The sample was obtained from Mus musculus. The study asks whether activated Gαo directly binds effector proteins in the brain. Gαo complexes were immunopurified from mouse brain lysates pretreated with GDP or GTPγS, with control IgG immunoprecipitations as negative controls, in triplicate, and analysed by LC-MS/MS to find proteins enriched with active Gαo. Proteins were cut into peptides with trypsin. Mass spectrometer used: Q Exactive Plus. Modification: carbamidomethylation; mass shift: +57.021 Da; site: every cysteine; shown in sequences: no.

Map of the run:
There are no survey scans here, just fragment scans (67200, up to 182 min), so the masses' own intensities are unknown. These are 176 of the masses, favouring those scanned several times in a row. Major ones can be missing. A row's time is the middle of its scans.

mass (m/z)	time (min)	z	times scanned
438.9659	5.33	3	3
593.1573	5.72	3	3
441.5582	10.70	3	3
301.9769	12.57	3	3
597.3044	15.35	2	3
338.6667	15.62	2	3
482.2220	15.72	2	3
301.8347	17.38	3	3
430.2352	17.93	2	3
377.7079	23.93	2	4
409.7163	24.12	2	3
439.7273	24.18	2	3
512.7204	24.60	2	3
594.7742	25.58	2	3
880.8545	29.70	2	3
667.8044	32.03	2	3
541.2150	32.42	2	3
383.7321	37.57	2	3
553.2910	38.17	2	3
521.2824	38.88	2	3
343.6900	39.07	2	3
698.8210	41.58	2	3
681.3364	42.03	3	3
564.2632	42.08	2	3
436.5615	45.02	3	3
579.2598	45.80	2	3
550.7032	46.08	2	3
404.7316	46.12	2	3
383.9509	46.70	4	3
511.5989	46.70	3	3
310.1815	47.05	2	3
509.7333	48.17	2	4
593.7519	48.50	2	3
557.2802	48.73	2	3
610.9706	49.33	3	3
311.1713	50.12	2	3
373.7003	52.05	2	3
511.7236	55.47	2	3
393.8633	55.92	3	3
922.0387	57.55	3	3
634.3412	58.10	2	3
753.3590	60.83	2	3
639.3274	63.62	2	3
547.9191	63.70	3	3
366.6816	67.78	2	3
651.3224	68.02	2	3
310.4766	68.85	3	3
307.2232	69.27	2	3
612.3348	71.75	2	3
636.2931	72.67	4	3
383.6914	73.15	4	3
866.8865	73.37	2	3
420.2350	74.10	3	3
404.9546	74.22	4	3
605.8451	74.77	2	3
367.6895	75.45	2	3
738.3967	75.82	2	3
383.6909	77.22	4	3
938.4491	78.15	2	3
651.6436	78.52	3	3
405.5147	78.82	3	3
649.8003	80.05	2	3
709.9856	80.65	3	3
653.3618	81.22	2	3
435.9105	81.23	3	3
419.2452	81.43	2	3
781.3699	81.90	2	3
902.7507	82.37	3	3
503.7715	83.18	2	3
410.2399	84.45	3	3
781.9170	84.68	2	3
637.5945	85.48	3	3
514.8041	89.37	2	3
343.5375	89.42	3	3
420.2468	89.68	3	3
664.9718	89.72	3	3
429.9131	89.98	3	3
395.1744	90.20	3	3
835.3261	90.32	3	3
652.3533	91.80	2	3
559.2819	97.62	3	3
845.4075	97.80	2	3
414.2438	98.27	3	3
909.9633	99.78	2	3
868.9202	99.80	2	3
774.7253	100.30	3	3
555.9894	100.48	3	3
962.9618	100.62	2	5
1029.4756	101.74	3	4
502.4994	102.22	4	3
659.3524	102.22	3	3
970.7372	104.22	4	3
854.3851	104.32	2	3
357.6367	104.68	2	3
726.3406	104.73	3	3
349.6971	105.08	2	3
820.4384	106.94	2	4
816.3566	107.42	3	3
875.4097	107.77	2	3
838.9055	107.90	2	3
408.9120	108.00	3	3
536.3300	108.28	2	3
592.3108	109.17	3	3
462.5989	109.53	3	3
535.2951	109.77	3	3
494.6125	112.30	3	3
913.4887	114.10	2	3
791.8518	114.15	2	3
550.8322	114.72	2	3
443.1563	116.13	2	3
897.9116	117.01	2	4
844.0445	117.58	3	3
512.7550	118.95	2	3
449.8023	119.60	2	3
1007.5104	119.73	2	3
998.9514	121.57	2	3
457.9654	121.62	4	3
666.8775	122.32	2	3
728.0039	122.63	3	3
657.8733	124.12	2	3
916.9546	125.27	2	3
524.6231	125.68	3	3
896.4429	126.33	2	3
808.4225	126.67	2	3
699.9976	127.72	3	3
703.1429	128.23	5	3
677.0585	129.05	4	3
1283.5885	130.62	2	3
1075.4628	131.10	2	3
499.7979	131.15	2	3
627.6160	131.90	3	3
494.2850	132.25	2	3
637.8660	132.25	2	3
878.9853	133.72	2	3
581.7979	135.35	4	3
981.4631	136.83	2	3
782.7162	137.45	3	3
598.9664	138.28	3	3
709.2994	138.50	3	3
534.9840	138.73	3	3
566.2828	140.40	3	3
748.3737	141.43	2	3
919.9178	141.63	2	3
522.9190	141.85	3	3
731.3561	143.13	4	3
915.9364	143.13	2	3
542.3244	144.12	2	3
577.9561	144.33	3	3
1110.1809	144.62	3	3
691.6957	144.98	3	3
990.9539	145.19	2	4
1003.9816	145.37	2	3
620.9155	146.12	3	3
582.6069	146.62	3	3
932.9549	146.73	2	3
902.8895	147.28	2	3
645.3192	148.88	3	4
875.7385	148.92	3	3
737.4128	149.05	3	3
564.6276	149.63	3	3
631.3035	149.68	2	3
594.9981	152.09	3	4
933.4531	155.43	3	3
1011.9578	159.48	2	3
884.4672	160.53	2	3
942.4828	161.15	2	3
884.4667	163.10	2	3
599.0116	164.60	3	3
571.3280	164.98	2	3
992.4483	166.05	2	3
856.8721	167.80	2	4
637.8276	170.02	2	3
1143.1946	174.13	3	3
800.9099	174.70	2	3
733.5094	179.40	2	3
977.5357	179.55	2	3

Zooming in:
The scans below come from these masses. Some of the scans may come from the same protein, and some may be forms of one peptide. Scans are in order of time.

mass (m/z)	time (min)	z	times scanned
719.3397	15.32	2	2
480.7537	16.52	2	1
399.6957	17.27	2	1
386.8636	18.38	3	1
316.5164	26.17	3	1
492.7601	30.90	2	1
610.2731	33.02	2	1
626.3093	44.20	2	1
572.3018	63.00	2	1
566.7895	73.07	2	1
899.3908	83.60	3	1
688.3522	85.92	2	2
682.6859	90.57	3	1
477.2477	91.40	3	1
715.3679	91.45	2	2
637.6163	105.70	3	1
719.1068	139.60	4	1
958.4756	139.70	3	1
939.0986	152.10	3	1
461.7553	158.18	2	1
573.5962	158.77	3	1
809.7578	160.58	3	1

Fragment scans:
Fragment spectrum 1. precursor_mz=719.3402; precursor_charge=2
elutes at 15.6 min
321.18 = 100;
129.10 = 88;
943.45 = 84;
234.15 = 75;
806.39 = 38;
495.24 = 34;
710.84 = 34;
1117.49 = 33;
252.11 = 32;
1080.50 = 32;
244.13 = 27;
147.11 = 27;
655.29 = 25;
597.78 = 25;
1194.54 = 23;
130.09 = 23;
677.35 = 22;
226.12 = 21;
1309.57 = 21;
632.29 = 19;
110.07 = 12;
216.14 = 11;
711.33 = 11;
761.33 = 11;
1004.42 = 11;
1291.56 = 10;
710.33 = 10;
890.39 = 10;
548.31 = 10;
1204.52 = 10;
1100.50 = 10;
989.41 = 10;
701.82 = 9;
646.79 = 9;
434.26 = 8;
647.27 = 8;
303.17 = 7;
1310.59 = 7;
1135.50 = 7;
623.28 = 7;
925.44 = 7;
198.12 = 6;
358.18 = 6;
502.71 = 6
Fragment assignments: -
Best candidate: unknown

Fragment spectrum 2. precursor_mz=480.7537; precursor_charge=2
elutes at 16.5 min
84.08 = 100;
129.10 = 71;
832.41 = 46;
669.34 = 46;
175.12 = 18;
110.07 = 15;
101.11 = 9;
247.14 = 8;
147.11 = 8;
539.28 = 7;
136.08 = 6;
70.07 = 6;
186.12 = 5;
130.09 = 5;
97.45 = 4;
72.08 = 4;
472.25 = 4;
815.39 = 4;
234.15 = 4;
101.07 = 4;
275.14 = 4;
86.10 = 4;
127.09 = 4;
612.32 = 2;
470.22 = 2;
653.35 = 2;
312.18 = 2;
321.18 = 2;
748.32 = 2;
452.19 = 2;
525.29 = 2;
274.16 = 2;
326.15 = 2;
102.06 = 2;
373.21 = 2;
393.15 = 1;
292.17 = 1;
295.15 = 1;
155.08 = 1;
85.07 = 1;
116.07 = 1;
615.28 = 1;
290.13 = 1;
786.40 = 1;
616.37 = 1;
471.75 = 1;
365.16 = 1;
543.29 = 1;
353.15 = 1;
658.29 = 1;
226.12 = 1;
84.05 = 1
Fragment assignments: 175.12 is y1; 312.18 is y2; 525.29 is y4; 612.32 is y5; 669.34 is y6; 832.41 is y7; 292.17 is b2; 786.40 is b7; 295.15 is y2-NH3; 815.39 is y7-NH3; 274.16 is b2-H2O; 275.14 is b2-NH3; 101.11 is a1; 471.75 is precursor-H2O++; 472.25 is precursor-NH3++; 72.08 is imm(V); 84.08 is imm(K-NH3); 110.07 is imm(H); 136.08 is imm(Y)
Best candidate: KYGSNVHR [99%]
From: Neurabin-2 (Ppp1r9b, Q6R891)

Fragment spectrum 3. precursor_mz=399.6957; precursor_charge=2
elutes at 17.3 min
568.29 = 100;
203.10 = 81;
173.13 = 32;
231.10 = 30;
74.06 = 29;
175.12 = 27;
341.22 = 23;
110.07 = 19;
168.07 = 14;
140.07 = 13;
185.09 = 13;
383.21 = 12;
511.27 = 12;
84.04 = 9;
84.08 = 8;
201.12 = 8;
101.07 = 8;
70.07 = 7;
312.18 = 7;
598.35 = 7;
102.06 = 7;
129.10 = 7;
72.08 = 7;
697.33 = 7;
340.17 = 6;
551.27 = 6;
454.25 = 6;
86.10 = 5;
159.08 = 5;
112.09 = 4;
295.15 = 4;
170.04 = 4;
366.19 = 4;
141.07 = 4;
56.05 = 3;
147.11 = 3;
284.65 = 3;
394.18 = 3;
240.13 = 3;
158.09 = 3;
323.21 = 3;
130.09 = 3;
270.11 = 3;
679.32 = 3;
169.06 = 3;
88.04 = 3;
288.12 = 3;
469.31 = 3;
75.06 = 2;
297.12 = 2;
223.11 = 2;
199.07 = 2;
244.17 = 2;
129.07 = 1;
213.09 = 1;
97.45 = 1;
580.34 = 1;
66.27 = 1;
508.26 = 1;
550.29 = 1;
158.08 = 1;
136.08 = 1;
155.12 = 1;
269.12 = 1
Fragment assignments: 175.12 is y1; 312.18 is y2; 383.21 is y3; 454.25 is y4; 511.27 is y5; 568.29 is y6; 284.65 is y6++; 697.33 is y7; 231.10 is b2; 288.12 is b3; 158.09 is y1-NH3; 295.15 is y2-NH3; 366.19 is y3-NH3; 551.27 is y6-NH3; 679.32 is y7-H2O; 340.17 is y7-H2O++; 213.09 is b2-H2O; 270.11 is b3-H2O; 74.06 is a1; 203.10 is a2; 101.07 is GA-CO internal; 129.07 is GA internal; 84.04 is imm(E-H2O); 102.06 is imm(E); 110.07 is imm(H); 112.09 is imm(R-NH3)
Best candidate: TEGGAAHR [99%]
From: Neurabin-2 (Ppp1r9b, Q6R891)

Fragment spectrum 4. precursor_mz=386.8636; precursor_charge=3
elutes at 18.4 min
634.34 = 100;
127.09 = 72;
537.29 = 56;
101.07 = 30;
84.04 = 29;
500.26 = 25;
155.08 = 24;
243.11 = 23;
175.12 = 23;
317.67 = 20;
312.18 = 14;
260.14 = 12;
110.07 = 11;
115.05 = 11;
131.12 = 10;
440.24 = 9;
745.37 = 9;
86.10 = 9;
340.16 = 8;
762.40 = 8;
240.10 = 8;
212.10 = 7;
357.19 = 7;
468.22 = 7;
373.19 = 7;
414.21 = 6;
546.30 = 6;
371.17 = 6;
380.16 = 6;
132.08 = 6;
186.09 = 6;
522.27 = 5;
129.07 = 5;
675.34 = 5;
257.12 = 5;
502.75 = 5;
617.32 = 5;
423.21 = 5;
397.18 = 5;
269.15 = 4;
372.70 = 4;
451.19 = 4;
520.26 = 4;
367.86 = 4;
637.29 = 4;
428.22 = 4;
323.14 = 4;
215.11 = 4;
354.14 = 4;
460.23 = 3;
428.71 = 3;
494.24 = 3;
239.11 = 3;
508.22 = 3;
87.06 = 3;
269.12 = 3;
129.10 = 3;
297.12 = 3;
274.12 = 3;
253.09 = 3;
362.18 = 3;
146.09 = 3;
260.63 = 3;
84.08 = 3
Fragment assignments: 175.12 is y1; 312.18 is y2; 440.24 is y3; 537.29 is y4; 269.15 is y4++; 634.34 is y5; 317.67 is y5++; 762.40 is y6; 502.75 is y9++; 367.86 is y10+++; 155.08 is b2; 212.10 is b3; 269.12 is b4; 397.18 is b5; 423.21 is y3-NH3; 520.26 is y4-NH3; 617.32 is y5-NH3; 745.37 is y6-NH3; 373.19 is y6-NH3++; 494.24 is y9-NH3++; 380.16 is b5-NH3; 508.22 is b6-NH3; 127.09 is a2; 87.06 is GG-CO internal; 115.05 is GG internal; 186.09 is GQ internal; 243.11 is GGQ internal; 257.12 is QQ internal; 340.16 is PGGQ internal; 371.17 is GGQQ internal; 460.23 is PPQH internal; 468.22 is PGGQQ internal; 84.04 is imm(Q-NH3); 101.07 is imm(Q); 110.07 is imm(H)
Best candidate: GPGGQQPPQHR [99%]
From: Neurabin-2 (Ppp1r9b, Q6R891)

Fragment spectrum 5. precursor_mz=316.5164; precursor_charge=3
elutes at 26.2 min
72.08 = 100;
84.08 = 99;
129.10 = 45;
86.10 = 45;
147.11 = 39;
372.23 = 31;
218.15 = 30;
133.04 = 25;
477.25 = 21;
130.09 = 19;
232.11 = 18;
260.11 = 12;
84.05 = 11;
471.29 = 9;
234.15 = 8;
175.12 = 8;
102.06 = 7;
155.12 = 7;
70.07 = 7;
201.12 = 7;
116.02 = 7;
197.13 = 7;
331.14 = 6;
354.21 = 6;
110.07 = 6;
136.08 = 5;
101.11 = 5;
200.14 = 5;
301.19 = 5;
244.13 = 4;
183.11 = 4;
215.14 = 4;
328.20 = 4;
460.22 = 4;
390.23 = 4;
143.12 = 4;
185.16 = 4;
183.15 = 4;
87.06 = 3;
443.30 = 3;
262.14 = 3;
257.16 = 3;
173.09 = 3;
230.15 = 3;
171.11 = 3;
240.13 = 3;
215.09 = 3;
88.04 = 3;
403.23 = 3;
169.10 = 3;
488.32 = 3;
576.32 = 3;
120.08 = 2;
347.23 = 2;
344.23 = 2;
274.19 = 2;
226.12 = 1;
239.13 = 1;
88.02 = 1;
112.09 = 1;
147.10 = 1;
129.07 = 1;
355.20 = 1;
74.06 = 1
Fragment assignments: 147.11 is y1; 74.06 is y1++; 218.15 is y2; 477.25 is y4; 239.13 is y4++; 576.32 is y5; 240.13 is y7+++; 230.15 is b2; 301.19 is b3; 372.23 is b4; 471.29 is b5; 129.10 is y1-H2O; 130.09 is y1-NH3; 200.14 is y2-H2O; 201.12 is y2-NH3; 460.22 is y4-NH3; 354.21 is b4-H2O; 355.20 is b4-NH3; 101.11 is a1; 344.23 is a4; 443.30 is a5; 143.12 is AV-CO internal; 171.11 is AV internal; 173.09 is TA internal; 226.12 is TAA-H2O internal; 232.11 is VC-CO internal; 244.13 is TAA internal; 260.11 is VC internal; 331.14 is AVC internal; 72.08 is imm(V); 84.08 is imm(K-NH3); 133.04 is imm(C(cam))
Best candidate: KTAAVCVAK [99%]
From: AP-2 complex subunit beta (Ap2b1, Q9DBG3) (or a close relative)

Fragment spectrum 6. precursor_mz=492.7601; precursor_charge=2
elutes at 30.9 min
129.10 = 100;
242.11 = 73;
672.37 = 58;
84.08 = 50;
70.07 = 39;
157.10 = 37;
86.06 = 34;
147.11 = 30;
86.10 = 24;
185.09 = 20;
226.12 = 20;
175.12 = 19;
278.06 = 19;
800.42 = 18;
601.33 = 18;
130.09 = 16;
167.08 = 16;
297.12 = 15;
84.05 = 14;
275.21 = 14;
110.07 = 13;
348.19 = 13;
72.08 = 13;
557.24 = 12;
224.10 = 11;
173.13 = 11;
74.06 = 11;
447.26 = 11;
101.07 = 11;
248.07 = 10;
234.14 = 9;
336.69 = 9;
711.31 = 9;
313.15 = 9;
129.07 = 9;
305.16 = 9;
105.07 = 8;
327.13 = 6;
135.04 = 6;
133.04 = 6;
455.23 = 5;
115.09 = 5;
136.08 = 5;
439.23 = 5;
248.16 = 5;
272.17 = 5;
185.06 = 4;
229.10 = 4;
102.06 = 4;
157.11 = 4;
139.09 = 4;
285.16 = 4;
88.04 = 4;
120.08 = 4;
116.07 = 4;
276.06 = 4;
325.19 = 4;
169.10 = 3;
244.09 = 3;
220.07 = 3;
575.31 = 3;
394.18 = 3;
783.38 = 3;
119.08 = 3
Fragment assignments: 147.11 is y1; 234.14 is y2; 348.19 is y3; 447.26 is y4; 575.31 is y5; 672.37 is y6; 336.69 is y6++; 800.42 is y8; 185.09 is b2; 242.11 is b3; 313.15 is b4; 129.10 is y1-H2O; 130.09 is y1-NH3; 167.08 is b2-H2O; 224.10 is b3-H2O; 86.06 is a1; 157.10 is a2; 285.16 is a4; 129.07 is AG internal; 169.10 is AP internal; 226.12 is PQ internal; 325.19 is PQV internal; 439.23 is PQVN internal; 70.07 is imm(P); 72.08 is imm(V); 84.05 is imm(Q-NH3); 84.08 is imm(K-NH3); 101.07 is imm(Q)
Best candidate: (+42.01)-AAGAPQVNSK [80%]
From: Neurabin-2 (Ppp1r9b, Q6R891), if the peptide is right

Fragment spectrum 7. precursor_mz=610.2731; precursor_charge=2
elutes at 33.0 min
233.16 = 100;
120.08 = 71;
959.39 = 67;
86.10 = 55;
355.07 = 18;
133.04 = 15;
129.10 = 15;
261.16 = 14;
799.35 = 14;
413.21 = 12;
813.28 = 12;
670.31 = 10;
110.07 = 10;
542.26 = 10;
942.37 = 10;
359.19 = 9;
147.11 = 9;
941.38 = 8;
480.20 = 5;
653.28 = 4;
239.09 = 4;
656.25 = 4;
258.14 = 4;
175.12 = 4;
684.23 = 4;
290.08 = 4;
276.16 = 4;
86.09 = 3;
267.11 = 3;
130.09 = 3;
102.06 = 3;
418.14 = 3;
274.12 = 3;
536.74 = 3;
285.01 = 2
Fragment assignments: 147.11 is y1; 276.16 is y2; 413.21 is y3; 542.26 is y4; 670.31 is y5; 799.35 is y6; 959.39 is y7; 480.20 is y7++; 536.74 is y8++; 261.16 is b2; 129.10 is y1-H2O; 130.09 is y1-NH3; 258.14 is y2-H2O; 653.28 is y5-NH3; 941.38 is y7-H2O; 942.37 is y7-NH3; 233.16 is a2; 267.11 is EH internal; 274.12 is IC internal; 290.08 is CE internal; 418.14 is CEQ internal; 86.10 is imm(L/I); 102.06 is imm(E); 110.07 is imm(H); 120.08 is imm(F); 133.04 is imm(C(cam))
Best candidate: FICEQEHEK [99%]
From: Heat shock protein 105 kDa (Hsph1, Q61699)

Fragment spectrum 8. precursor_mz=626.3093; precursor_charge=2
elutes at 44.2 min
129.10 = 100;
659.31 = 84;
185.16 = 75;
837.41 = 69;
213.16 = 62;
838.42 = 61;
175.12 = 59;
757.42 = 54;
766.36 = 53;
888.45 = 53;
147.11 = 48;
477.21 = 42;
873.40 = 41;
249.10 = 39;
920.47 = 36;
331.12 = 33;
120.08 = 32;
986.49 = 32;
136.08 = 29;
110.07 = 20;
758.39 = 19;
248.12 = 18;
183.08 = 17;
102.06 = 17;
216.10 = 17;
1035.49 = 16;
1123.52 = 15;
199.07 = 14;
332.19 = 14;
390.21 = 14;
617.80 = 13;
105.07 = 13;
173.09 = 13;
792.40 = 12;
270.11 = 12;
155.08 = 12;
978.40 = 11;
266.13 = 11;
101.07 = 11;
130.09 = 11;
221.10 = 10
Fragment assignments: 175.12 is y1; 390.21 is y3; 659.31 is y6; 758.39 is y7; 873.40 is y8; 986.49 is y9; 266.13 is b2; 248.12 is b2-H2O; 249.10 is b2-NH3; 477.21 is b4-NH3; 101.07 is a1; 617.80 is precursor-NH3++; 270.11 is PGD internal; 331.12 is DSQ internal; 110.07 is imm(H)
Best candidate: QHLDVPGDSQR [99%]
From: Sorbin and SH3 domain-containing protein 2 (Sorbs2, Q3UTJ2)

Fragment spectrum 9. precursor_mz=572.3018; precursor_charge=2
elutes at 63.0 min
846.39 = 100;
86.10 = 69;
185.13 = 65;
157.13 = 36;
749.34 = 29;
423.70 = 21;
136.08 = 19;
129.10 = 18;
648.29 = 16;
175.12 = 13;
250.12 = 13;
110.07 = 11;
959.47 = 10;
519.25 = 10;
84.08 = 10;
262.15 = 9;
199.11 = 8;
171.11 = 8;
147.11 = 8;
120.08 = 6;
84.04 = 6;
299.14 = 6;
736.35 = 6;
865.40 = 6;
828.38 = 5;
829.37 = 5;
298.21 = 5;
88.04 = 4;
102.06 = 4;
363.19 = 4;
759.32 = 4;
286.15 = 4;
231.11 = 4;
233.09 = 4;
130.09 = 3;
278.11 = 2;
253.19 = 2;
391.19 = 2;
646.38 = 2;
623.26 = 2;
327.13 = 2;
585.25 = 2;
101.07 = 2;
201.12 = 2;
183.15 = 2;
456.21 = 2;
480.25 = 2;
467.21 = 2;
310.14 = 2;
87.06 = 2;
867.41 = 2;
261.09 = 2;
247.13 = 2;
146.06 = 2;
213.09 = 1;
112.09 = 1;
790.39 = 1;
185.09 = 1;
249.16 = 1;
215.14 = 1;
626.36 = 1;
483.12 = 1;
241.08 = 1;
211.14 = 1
Fragment assignments: 175.12 is y1; 262.15 is y2; 391.19 is y3; 519.25 is y4; 648.29 is y5; 749.34 is y6; 846.39 is y7; 423.70 is y7++; 959.47 is y8; 480.25 is y8++; 185.13 is b2; 298.21 is b3; 828.38 is y7-H2O; 829.37 is y7-NH3; 157.13 is a2; 171.11 is PT-CO internal; 183.15 is LP-CO internal; 199.11 is PT internal; 211.14 is LP internal; 456.21 is PTEQ internal; 585.25 is PTEQE internal; 84.04 is imm(E-H2O); 86.10 is imm(L/I); 101.07 is imm(Q); 102.06 is imm(E); 112.09 is imm(R-NH3)
Best candidate: ALLPTEQESR [99%]
From: PHD finger protein 24 (Phf24, Q80TL4)

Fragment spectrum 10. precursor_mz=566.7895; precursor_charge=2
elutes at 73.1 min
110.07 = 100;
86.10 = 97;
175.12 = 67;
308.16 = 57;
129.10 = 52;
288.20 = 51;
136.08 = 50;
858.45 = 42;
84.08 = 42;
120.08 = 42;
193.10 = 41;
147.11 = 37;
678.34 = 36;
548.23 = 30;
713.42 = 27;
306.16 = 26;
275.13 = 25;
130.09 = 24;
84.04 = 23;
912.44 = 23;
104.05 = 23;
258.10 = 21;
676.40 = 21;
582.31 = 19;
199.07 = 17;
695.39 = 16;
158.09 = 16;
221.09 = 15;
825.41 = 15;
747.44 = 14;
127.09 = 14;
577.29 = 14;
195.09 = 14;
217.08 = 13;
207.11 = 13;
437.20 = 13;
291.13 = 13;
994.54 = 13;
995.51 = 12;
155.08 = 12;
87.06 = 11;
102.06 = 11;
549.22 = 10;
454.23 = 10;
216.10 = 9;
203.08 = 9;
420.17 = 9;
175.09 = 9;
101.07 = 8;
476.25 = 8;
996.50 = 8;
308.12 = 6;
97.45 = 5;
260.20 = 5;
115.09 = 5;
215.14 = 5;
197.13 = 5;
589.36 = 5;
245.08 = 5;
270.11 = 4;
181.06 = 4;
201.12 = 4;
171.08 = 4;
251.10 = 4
Fragment assignments: 175.12 is y1; 582.31 is y4; 695.39 is y5; 858.45 is y6; 995.51 is y7; 275.13 is b2; 158.09 is y1-NH3; 420.17 is b3-H2O; 86.10 is imm(L/I); 110.07 is imm(H); 120.08 is imm(F); 136.08 is imm(Y)
Best candidate: HHYIPYFR [99%]
From: Actin-binding LIM protein 2 (Ablim2, E9Q4K0)

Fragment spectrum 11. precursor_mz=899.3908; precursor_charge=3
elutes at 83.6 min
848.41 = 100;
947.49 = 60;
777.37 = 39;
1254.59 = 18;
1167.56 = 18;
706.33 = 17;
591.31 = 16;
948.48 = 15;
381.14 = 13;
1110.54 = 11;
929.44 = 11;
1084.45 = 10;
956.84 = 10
Fragment assignments: 591.31 is y5; 706.33 is y6; 777.37 is y7; 848.41 is y8; 1110.54 is y10; 1167.56 is y11; 1254.59 is y12; 1084.45 is b11; 381.14 is b4-NH3
Best candidate: QPGDPSNTSAEDGADSGYVAADDTLSR [90%]
From: Syntaphilin (Snph, Q80U23)

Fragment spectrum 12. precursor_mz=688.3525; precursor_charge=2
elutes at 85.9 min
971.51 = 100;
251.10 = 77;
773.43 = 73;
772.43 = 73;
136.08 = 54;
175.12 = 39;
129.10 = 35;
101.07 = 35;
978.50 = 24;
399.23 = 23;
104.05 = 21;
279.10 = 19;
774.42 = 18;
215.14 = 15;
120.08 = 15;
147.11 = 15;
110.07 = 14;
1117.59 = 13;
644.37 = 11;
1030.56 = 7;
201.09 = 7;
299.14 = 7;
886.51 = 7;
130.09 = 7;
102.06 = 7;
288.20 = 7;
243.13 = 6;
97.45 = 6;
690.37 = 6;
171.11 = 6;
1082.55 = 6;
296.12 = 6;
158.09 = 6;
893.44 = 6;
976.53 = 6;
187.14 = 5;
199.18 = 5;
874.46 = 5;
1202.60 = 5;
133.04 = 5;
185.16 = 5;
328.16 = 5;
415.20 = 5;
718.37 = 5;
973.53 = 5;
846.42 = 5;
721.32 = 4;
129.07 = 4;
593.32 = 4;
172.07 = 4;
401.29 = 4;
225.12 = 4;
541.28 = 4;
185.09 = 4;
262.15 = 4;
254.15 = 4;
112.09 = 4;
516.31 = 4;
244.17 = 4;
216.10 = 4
Fragment assignments: -
Best candidate: no confident match

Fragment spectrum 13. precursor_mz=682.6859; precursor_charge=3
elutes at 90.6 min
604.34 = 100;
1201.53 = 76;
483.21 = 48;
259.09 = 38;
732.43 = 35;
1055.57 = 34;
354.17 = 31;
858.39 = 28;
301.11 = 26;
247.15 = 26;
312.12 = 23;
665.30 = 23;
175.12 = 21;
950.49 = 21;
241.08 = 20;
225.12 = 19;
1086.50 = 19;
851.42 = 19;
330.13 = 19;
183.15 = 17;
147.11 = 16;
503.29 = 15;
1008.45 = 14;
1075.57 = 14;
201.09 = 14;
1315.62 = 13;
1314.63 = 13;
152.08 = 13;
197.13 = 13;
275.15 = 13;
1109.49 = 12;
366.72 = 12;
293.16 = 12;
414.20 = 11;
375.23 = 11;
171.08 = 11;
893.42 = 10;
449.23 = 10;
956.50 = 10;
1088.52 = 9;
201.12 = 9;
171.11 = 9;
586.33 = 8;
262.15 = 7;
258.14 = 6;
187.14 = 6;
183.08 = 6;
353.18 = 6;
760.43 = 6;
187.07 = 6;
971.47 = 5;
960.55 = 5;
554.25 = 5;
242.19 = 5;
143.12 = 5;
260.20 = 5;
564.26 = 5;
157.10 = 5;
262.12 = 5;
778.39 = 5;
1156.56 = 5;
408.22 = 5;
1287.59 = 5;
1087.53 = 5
Fragment assignments: 175.12 is y1; 262.15 is y2; 375.23 is y3; 503.29 is y4; 604.34 is y5; 732.43 is y6; 366.72 is y6++; 960.55 is y8; 1075.57 is y9; 858.39 is b7; 971.47 is b8; 1086.50 is b9; 1201.53 is b10; 1314.63 is b11; 586.33 is y5-H2O; 225.12 is b2-NH3; 1315.62 is b11 isotope
Best candidate: LQDRDTEIDDLKTQLSR [99%]
From: Syntaphilin (Snph, Q80U23)

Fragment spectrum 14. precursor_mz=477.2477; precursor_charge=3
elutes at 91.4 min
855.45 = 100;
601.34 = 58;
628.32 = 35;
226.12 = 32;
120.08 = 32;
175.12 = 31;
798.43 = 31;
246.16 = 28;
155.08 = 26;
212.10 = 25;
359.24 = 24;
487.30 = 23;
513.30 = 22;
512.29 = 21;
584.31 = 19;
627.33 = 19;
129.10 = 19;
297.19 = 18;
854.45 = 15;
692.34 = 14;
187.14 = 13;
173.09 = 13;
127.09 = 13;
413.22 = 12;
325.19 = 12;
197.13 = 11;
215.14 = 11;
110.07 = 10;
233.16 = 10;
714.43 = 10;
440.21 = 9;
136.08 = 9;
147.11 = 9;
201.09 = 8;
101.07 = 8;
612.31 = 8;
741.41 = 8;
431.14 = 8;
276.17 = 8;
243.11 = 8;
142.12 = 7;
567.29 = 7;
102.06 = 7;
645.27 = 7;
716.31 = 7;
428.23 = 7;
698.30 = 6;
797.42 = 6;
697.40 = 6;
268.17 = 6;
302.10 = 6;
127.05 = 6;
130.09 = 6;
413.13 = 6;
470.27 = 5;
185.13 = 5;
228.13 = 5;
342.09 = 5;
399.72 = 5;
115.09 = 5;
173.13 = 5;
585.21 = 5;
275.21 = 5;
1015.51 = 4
Fragment assignments: 175.12 is y1; 246.16 is y2; 359.24 is y3; 487.30 is y4; 601.34 is y5; 714.43 is y6; 1015.51 is y9; 215.14 is b2; 645.27 is b6; 716.31 is b7; 470.27 is y4-NH3; 584.31 is y5-NH3; 697.40 is y6-NH3; 197.13 is b2-H2O; 268.17 is b3-H2O; 698.30 is b7-H2O; 187.14 is a2; 302.10 is DDA internal; 431.14 is AEDD internal; 101.07 is imm(Q); 102.06 is imm(E)
Best candidate: LTAEDDALNQIAR [99%]
From: Leucine rich repeat (in FLII) interacting protein 1 (Lrrfip1, A0A087WNU6)

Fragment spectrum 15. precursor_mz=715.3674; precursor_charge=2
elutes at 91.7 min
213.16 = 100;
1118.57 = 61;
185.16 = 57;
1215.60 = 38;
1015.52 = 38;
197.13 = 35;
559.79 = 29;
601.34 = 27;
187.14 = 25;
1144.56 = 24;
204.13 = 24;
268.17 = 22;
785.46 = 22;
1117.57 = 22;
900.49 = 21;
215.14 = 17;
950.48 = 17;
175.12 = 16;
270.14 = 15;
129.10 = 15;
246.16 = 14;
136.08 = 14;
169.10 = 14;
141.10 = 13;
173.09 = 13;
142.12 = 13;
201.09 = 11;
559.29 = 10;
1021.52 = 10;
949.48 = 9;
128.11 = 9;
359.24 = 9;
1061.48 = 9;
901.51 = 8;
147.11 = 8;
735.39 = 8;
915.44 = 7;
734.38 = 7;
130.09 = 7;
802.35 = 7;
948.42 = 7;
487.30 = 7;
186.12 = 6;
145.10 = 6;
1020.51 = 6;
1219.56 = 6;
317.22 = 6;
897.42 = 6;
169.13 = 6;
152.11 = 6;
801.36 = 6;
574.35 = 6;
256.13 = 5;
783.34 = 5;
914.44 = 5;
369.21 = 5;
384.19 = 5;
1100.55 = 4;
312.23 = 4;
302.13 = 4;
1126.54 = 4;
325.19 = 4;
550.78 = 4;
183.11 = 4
The same neutral mass as scan 14, at another charge and at about the same time. Recurring here: that scan's b2, y1, y2, y3, y4, y5 and y9.
Fragment assignments: 175.12 is y1; 246.16 is y2; 359.24 is y3; 487.30 is y4; 601.34 is y5; 785.46 is y7; 900.49 is y8; 1015.52 is y9; 1144.56 is y10; 1215.60 is y11; 215.14 is b2; 197.13 is b2-H2O; 268.17 is b3-H2O; 187.14 is a2; 302.13 is TAE internal
Best candidate: LTAEDDALNQIAR [99%]
From: Leucine rich repeat (in FLII) interacting protein 1 (Lrrfip1, A0A087WNU6)
Looks chimeric with: LVVPASQCGSLIGK (2+), giving 147.11 is y1; 204.13 is y2; 213.16 is b2; 312.23 is b3; 317.22 is y3; 574.35 is y6; 734.38 is y7; 949.48 is y9; 1117.57 is y11

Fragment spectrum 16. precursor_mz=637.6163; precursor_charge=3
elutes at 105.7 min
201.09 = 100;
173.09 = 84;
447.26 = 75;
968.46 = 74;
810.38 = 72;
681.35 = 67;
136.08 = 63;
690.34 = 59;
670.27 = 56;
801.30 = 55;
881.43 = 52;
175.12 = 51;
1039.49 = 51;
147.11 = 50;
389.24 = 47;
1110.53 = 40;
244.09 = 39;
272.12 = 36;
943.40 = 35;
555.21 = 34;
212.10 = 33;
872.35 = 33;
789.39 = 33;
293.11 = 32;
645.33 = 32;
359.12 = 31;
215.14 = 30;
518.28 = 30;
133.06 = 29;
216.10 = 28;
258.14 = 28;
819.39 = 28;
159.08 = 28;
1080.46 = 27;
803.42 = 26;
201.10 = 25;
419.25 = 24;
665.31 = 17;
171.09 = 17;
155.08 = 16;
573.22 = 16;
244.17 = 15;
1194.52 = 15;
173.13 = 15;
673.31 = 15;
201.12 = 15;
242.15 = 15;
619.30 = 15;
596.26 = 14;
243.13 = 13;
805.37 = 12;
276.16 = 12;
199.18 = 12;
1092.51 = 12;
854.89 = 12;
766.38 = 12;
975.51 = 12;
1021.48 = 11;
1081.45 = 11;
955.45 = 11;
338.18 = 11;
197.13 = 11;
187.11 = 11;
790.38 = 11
Fragment assignments: 147.11 is y1; 276.16 is y2; 389.24 is y3; 518.28 is y4; 681.35 is y5; 810.38 is y6; 881.43 is y7; 968.46 is y8; 1039.49 is y9; 1110.53 is y10; 244.09 is b2; 359.12 is b3; 573.22 is b5; 670.27 is b6; 801.30 is b7; 872.35 is b8; 943.40 is b9; 258.14 is y2-H2O; 1021.48 is y9-H2O; 1092.51 is y10-H2O; 555.21 is b5-H2O; 216.10 is a2; 159.08 is AS internal; 173.09 is AE-CO internal; 201.09 is AE internal; 215.14 is EL-CO internal; 243.13 is EL internal; 293.11 is EY internal; 136.08 is imm(Y)
Best candidate: NEDVDPMAASAEYELEK [99%]
From: Neurabin-2 (Ppp1r9b, Q6R891)

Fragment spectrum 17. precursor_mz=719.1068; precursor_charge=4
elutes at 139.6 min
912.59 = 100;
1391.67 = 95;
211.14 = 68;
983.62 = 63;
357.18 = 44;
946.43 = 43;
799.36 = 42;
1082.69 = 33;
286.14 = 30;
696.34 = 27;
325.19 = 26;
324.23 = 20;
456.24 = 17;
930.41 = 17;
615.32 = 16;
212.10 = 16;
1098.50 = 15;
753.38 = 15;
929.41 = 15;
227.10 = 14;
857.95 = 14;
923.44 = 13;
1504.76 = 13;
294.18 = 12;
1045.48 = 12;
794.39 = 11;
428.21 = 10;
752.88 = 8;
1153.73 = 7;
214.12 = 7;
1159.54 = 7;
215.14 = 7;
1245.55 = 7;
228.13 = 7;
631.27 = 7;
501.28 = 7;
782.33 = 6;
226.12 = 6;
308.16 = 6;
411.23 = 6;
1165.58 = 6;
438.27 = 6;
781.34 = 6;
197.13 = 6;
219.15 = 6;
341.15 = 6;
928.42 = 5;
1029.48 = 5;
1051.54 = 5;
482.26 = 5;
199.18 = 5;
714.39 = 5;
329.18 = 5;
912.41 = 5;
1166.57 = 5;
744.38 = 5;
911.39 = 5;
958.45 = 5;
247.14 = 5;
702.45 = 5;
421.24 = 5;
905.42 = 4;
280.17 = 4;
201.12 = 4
Fragment assignments: 294.18 is y2; 794.39 is y6; 923.44 is y7; 1051.54 is y8; 1165.58 is y9; 1391.67 is y11; 696.34 is y11++; 1504.76 is y12; 752.88 is y12++; 857.95 is y14++; 631.27 is b6; 799.36 is b8; 946.43 is b9; 1045.48 is b10; 1159.54 is b11; 905.42 is y7-H2O; 781.34 is b8-H2O; 782.33 is b8-NH3; 928.42 is b9-H2O; 929.41 is b9-NH3; 226.12 is GPA internal; 324.23 is PLI internal; 325.19 is NPL internal; 341.15 is PEN internal; 438.27 is NPLI internal; 930.41 is b9-NH3 isotope
Best candidate: DSENKGPAFVNPLIPENKEEEELFK [90%]
From: Acyl-coenzyme A thioesterase 9, mitochondrial (Acot9, Q9R0X4)

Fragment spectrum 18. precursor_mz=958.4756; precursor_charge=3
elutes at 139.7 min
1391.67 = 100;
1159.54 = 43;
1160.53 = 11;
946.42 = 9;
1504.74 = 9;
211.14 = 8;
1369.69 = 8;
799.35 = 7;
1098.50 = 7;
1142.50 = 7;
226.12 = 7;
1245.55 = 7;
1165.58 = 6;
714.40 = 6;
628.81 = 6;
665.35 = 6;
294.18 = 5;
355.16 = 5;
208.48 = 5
Same neutral mass as scan 17, in a different charge state and at about the same time. Recurring here: that scan's b8, b9, b11, y2, y9, y11 and y12.
Fragment assignments: 294.18 is y2; 665.35 is y5; 1165.58 is y9; 1391.67 is y11; 1504.74 is y12; 799.35 is b8; 946.42 is b9; 1159.54 is b11; 628.81 is b12++; 1369.69 is b13; 1142.50 is b11-NH3; 211.14 is PL internal; 226.12 is GPA internal
Best candidate: DSENKGPAFVNPLIPENKEEEELFK [90%]
From: Acyl-coenzyme A thioesterase 9, mitochondrial (Acot9, Q9R0X4)

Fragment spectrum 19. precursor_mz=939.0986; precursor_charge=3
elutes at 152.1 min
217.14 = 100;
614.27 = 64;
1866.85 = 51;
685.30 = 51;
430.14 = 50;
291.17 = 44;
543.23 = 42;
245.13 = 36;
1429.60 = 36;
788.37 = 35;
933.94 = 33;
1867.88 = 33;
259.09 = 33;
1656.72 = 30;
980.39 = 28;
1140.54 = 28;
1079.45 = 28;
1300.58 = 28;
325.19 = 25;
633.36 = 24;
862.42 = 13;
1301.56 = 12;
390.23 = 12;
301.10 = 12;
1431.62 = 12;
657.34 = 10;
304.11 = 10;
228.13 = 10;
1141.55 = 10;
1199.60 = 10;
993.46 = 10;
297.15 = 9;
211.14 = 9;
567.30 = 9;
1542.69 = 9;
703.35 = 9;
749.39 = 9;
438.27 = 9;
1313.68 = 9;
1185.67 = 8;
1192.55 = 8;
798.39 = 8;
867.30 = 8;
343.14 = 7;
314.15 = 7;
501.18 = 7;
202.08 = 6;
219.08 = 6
Fragment assignments: 291.17 is y3; 390.23 is y4; 633.36 is y6; 862.42 is y8; 993.46 is y9; 1140.54 is y10; 1300.58 is y11; 1429.60 is y12; 1542.69 is y13; 1656.72 is y14; 1866.85 is y16; 933.94 is y16++; 245.13 is b2; 314.15 is b3-H2O; 1141.55 is b11-H2O; 217.14 is a2; 202.08 is SN internal; 211.14 is LP internal; 219.08 is MS internal; 228.13 is LN internal; 304.11 is STD internal; 325.19 is PLN internal; 438.27 is LPLN internal
Best candidate: LMSSNSTDLPLNIECFMNDKDVSGK [99%]
From: Heat shock protein 105 kDa (Hsph1, Q61699)

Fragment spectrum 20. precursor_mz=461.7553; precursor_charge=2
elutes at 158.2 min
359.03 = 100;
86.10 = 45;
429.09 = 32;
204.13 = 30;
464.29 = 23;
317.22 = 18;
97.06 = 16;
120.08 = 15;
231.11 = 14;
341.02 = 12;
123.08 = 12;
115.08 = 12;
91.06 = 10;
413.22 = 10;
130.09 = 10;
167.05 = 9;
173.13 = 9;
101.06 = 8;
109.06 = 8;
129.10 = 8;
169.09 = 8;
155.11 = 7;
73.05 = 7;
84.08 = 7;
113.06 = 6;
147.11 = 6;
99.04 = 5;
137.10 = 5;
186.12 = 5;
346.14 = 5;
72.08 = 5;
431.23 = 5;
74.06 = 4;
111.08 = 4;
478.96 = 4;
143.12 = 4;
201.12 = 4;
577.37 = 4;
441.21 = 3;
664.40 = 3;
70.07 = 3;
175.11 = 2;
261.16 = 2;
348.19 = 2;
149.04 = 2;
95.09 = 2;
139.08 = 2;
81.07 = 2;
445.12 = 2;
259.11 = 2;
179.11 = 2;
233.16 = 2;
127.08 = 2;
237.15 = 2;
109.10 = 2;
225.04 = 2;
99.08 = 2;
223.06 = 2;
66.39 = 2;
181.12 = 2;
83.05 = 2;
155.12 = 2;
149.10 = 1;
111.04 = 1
Fragment assignments: 147.11 is y1; 204.13 is y2; 317.22 is y3; 464.29 is y4; 577.37 is y5; 664.40 is y6; 259.11 is b2; 346.14 is b3; 129.10 is y1-H2O; 130.09 is y1-NH3; 186.12 is y2-H2O; 441.21 is b4-H2O; 231.11 is a2; 348.19 is FSL internal; 84.08 is imm(K-NH3); 86.10 is imm(L/I); 120.08 is imm(F)
Best candidate: (-17.03)-QFSLFLGK [99%]
From: Glutathione S-transferase Mu 5 (Gstm5, P48774)

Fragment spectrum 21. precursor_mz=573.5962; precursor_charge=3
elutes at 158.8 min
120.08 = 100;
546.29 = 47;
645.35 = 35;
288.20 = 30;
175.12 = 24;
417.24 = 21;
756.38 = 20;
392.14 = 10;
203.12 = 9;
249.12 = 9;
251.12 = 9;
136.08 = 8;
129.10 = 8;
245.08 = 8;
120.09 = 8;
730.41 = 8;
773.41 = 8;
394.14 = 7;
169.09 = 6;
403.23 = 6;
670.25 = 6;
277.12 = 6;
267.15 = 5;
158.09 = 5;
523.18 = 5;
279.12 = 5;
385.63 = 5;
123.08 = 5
Fragment assignments: 175.12 is y1; 288.20 is y2; 417.24 is y3; 546.29 is y4; 645.35 is y5; 773.41 is y6; 279.12 is b2; 394.14 is b3; 523.18 is b4; 670.25 is b5; 158.09 is y1-NH3; 756.38 is y6-NH3; 251.12 is a2; 245.08 is DE internal; 249.12 is EF-CO internal; 277.12 is EF internal; 392.14 is DEF internal; 120.08 is imm(F)
Best candidate: FMDEFFEQVEEIR [99%]
From: Syntaxin-1B (Stx1b, P61264) (or a close relative)

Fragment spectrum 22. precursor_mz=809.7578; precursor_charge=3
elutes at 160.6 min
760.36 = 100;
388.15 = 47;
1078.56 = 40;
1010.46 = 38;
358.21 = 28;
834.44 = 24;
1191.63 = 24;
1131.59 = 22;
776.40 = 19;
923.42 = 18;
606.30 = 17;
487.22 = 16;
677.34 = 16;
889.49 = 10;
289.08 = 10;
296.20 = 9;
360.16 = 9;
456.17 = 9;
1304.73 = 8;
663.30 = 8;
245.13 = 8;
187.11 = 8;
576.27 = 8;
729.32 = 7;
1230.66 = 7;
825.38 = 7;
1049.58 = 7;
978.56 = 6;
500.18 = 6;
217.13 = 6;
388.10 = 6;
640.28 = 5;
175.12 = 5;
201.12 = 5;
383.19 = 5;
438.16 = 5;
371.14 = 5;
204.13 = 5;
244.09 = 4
Fragment assignments: 204.13 is y2; 576.27 is y8; 663.30 is y9; 760.36 is y10; 923.42 is y11; 1010.46 is y12; 383.19 is b4; 834.44 is b9; 1078.56 is b11; 1191.63 is b12; 1304.73 is b13; 187.11 is y2-NH3; 606.30 is b7-H2O; 201.12 is LS internal; 217.13 is PF-CO internal; 245.13 is PF internal; 358.21 is LPF internal
Best candidate: TPPSPGSPLPFLLLSYPSGGSGGGGK [90%]
From: Isoform 2 of Protein RUFY3 (Rufy3, Q9D394-2) (or a close relative)

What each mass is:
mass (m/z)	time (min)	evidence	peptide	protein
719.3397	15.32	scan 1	unknown	-
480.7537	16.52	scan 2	KYGSNVHR	Ppp1r9b
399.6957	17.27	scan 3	TEGGAAHR	Ppp1r9b
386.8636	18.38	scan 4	GPGGQQPPQHR	Ppp1r9b
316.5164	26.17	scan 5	KTAAVCVAK	Ap2b1 (or a close relative)
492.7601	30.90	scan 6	(+42.01)-AAGAPQVNSK (uncertain)	Ppp1r9b, if the peptide is right
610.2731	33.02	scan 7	FICEQEHEK	Hsph1
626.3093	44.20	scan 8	QHLDVPGDSQR	Sorbs2
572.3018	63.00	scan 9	ALLPTEQESR	Phf24
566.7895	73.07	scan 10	HHYIPYFR	Ablim2
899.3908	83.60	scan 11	QPGDPSNTSAEDGADSGYVAADDTLSR	Snph
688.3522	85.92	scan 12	unknown	-
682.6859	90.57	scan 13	LQDRDTEIDDLKTQLSR	Snph
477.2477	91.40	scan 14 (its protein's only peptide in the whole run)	LTAEDDALNQIAR	Lrrfip1 (rests on one peptide)
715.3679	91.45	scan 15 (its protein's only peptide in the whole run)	LTAEDDALNQIAR	Lrrfip1 (rests on one peptide)
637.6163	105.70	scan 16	NEDVDPMAASAEYELEK	Ppp1r9b
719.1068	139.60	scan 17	DSENKGPAFVNPLIPENKEEEELFK	Acot9
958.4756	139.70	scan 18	DSENKGPAFVNPLIPENKEEEELFK	Acot9
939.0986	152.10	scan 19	LMSSNSTDLPLNIECFMNDKDVSGK	Hsph1
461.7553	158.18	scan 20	(-17.03)-QFSLFLGK	Gstm5
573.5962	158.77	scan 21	FMDEFFEQVEEIR	Stx1b (or a close relative)
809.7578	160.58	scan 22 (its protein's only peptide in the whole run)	TPPSPGSPLPFLLLSYPSGGSGGGGK	Rufy3 (or a close relative) (rests on one peptide)

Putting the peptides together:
- Scans 2, 3, 4 and 16: 4 peptides of Neurabin-2 (Ppp1r9b, Q6R891). These scans cover residues 49-56, 271-281, 471-487 and 532-539 of its 817 residues. Scan 6 may belong here too.
- Scans 7 and 19: 2 peptides of Heat shock protein 105 kDa (Hsph1, Q61699). These scans cover residues 276-300 and 657-665 of its 858 residues.
- Scans 11 and 13: 2 peptides of Syntaphilin (Snph, Q80U23). These scans cover residues 100-116 and 228-254 of its 495 residues.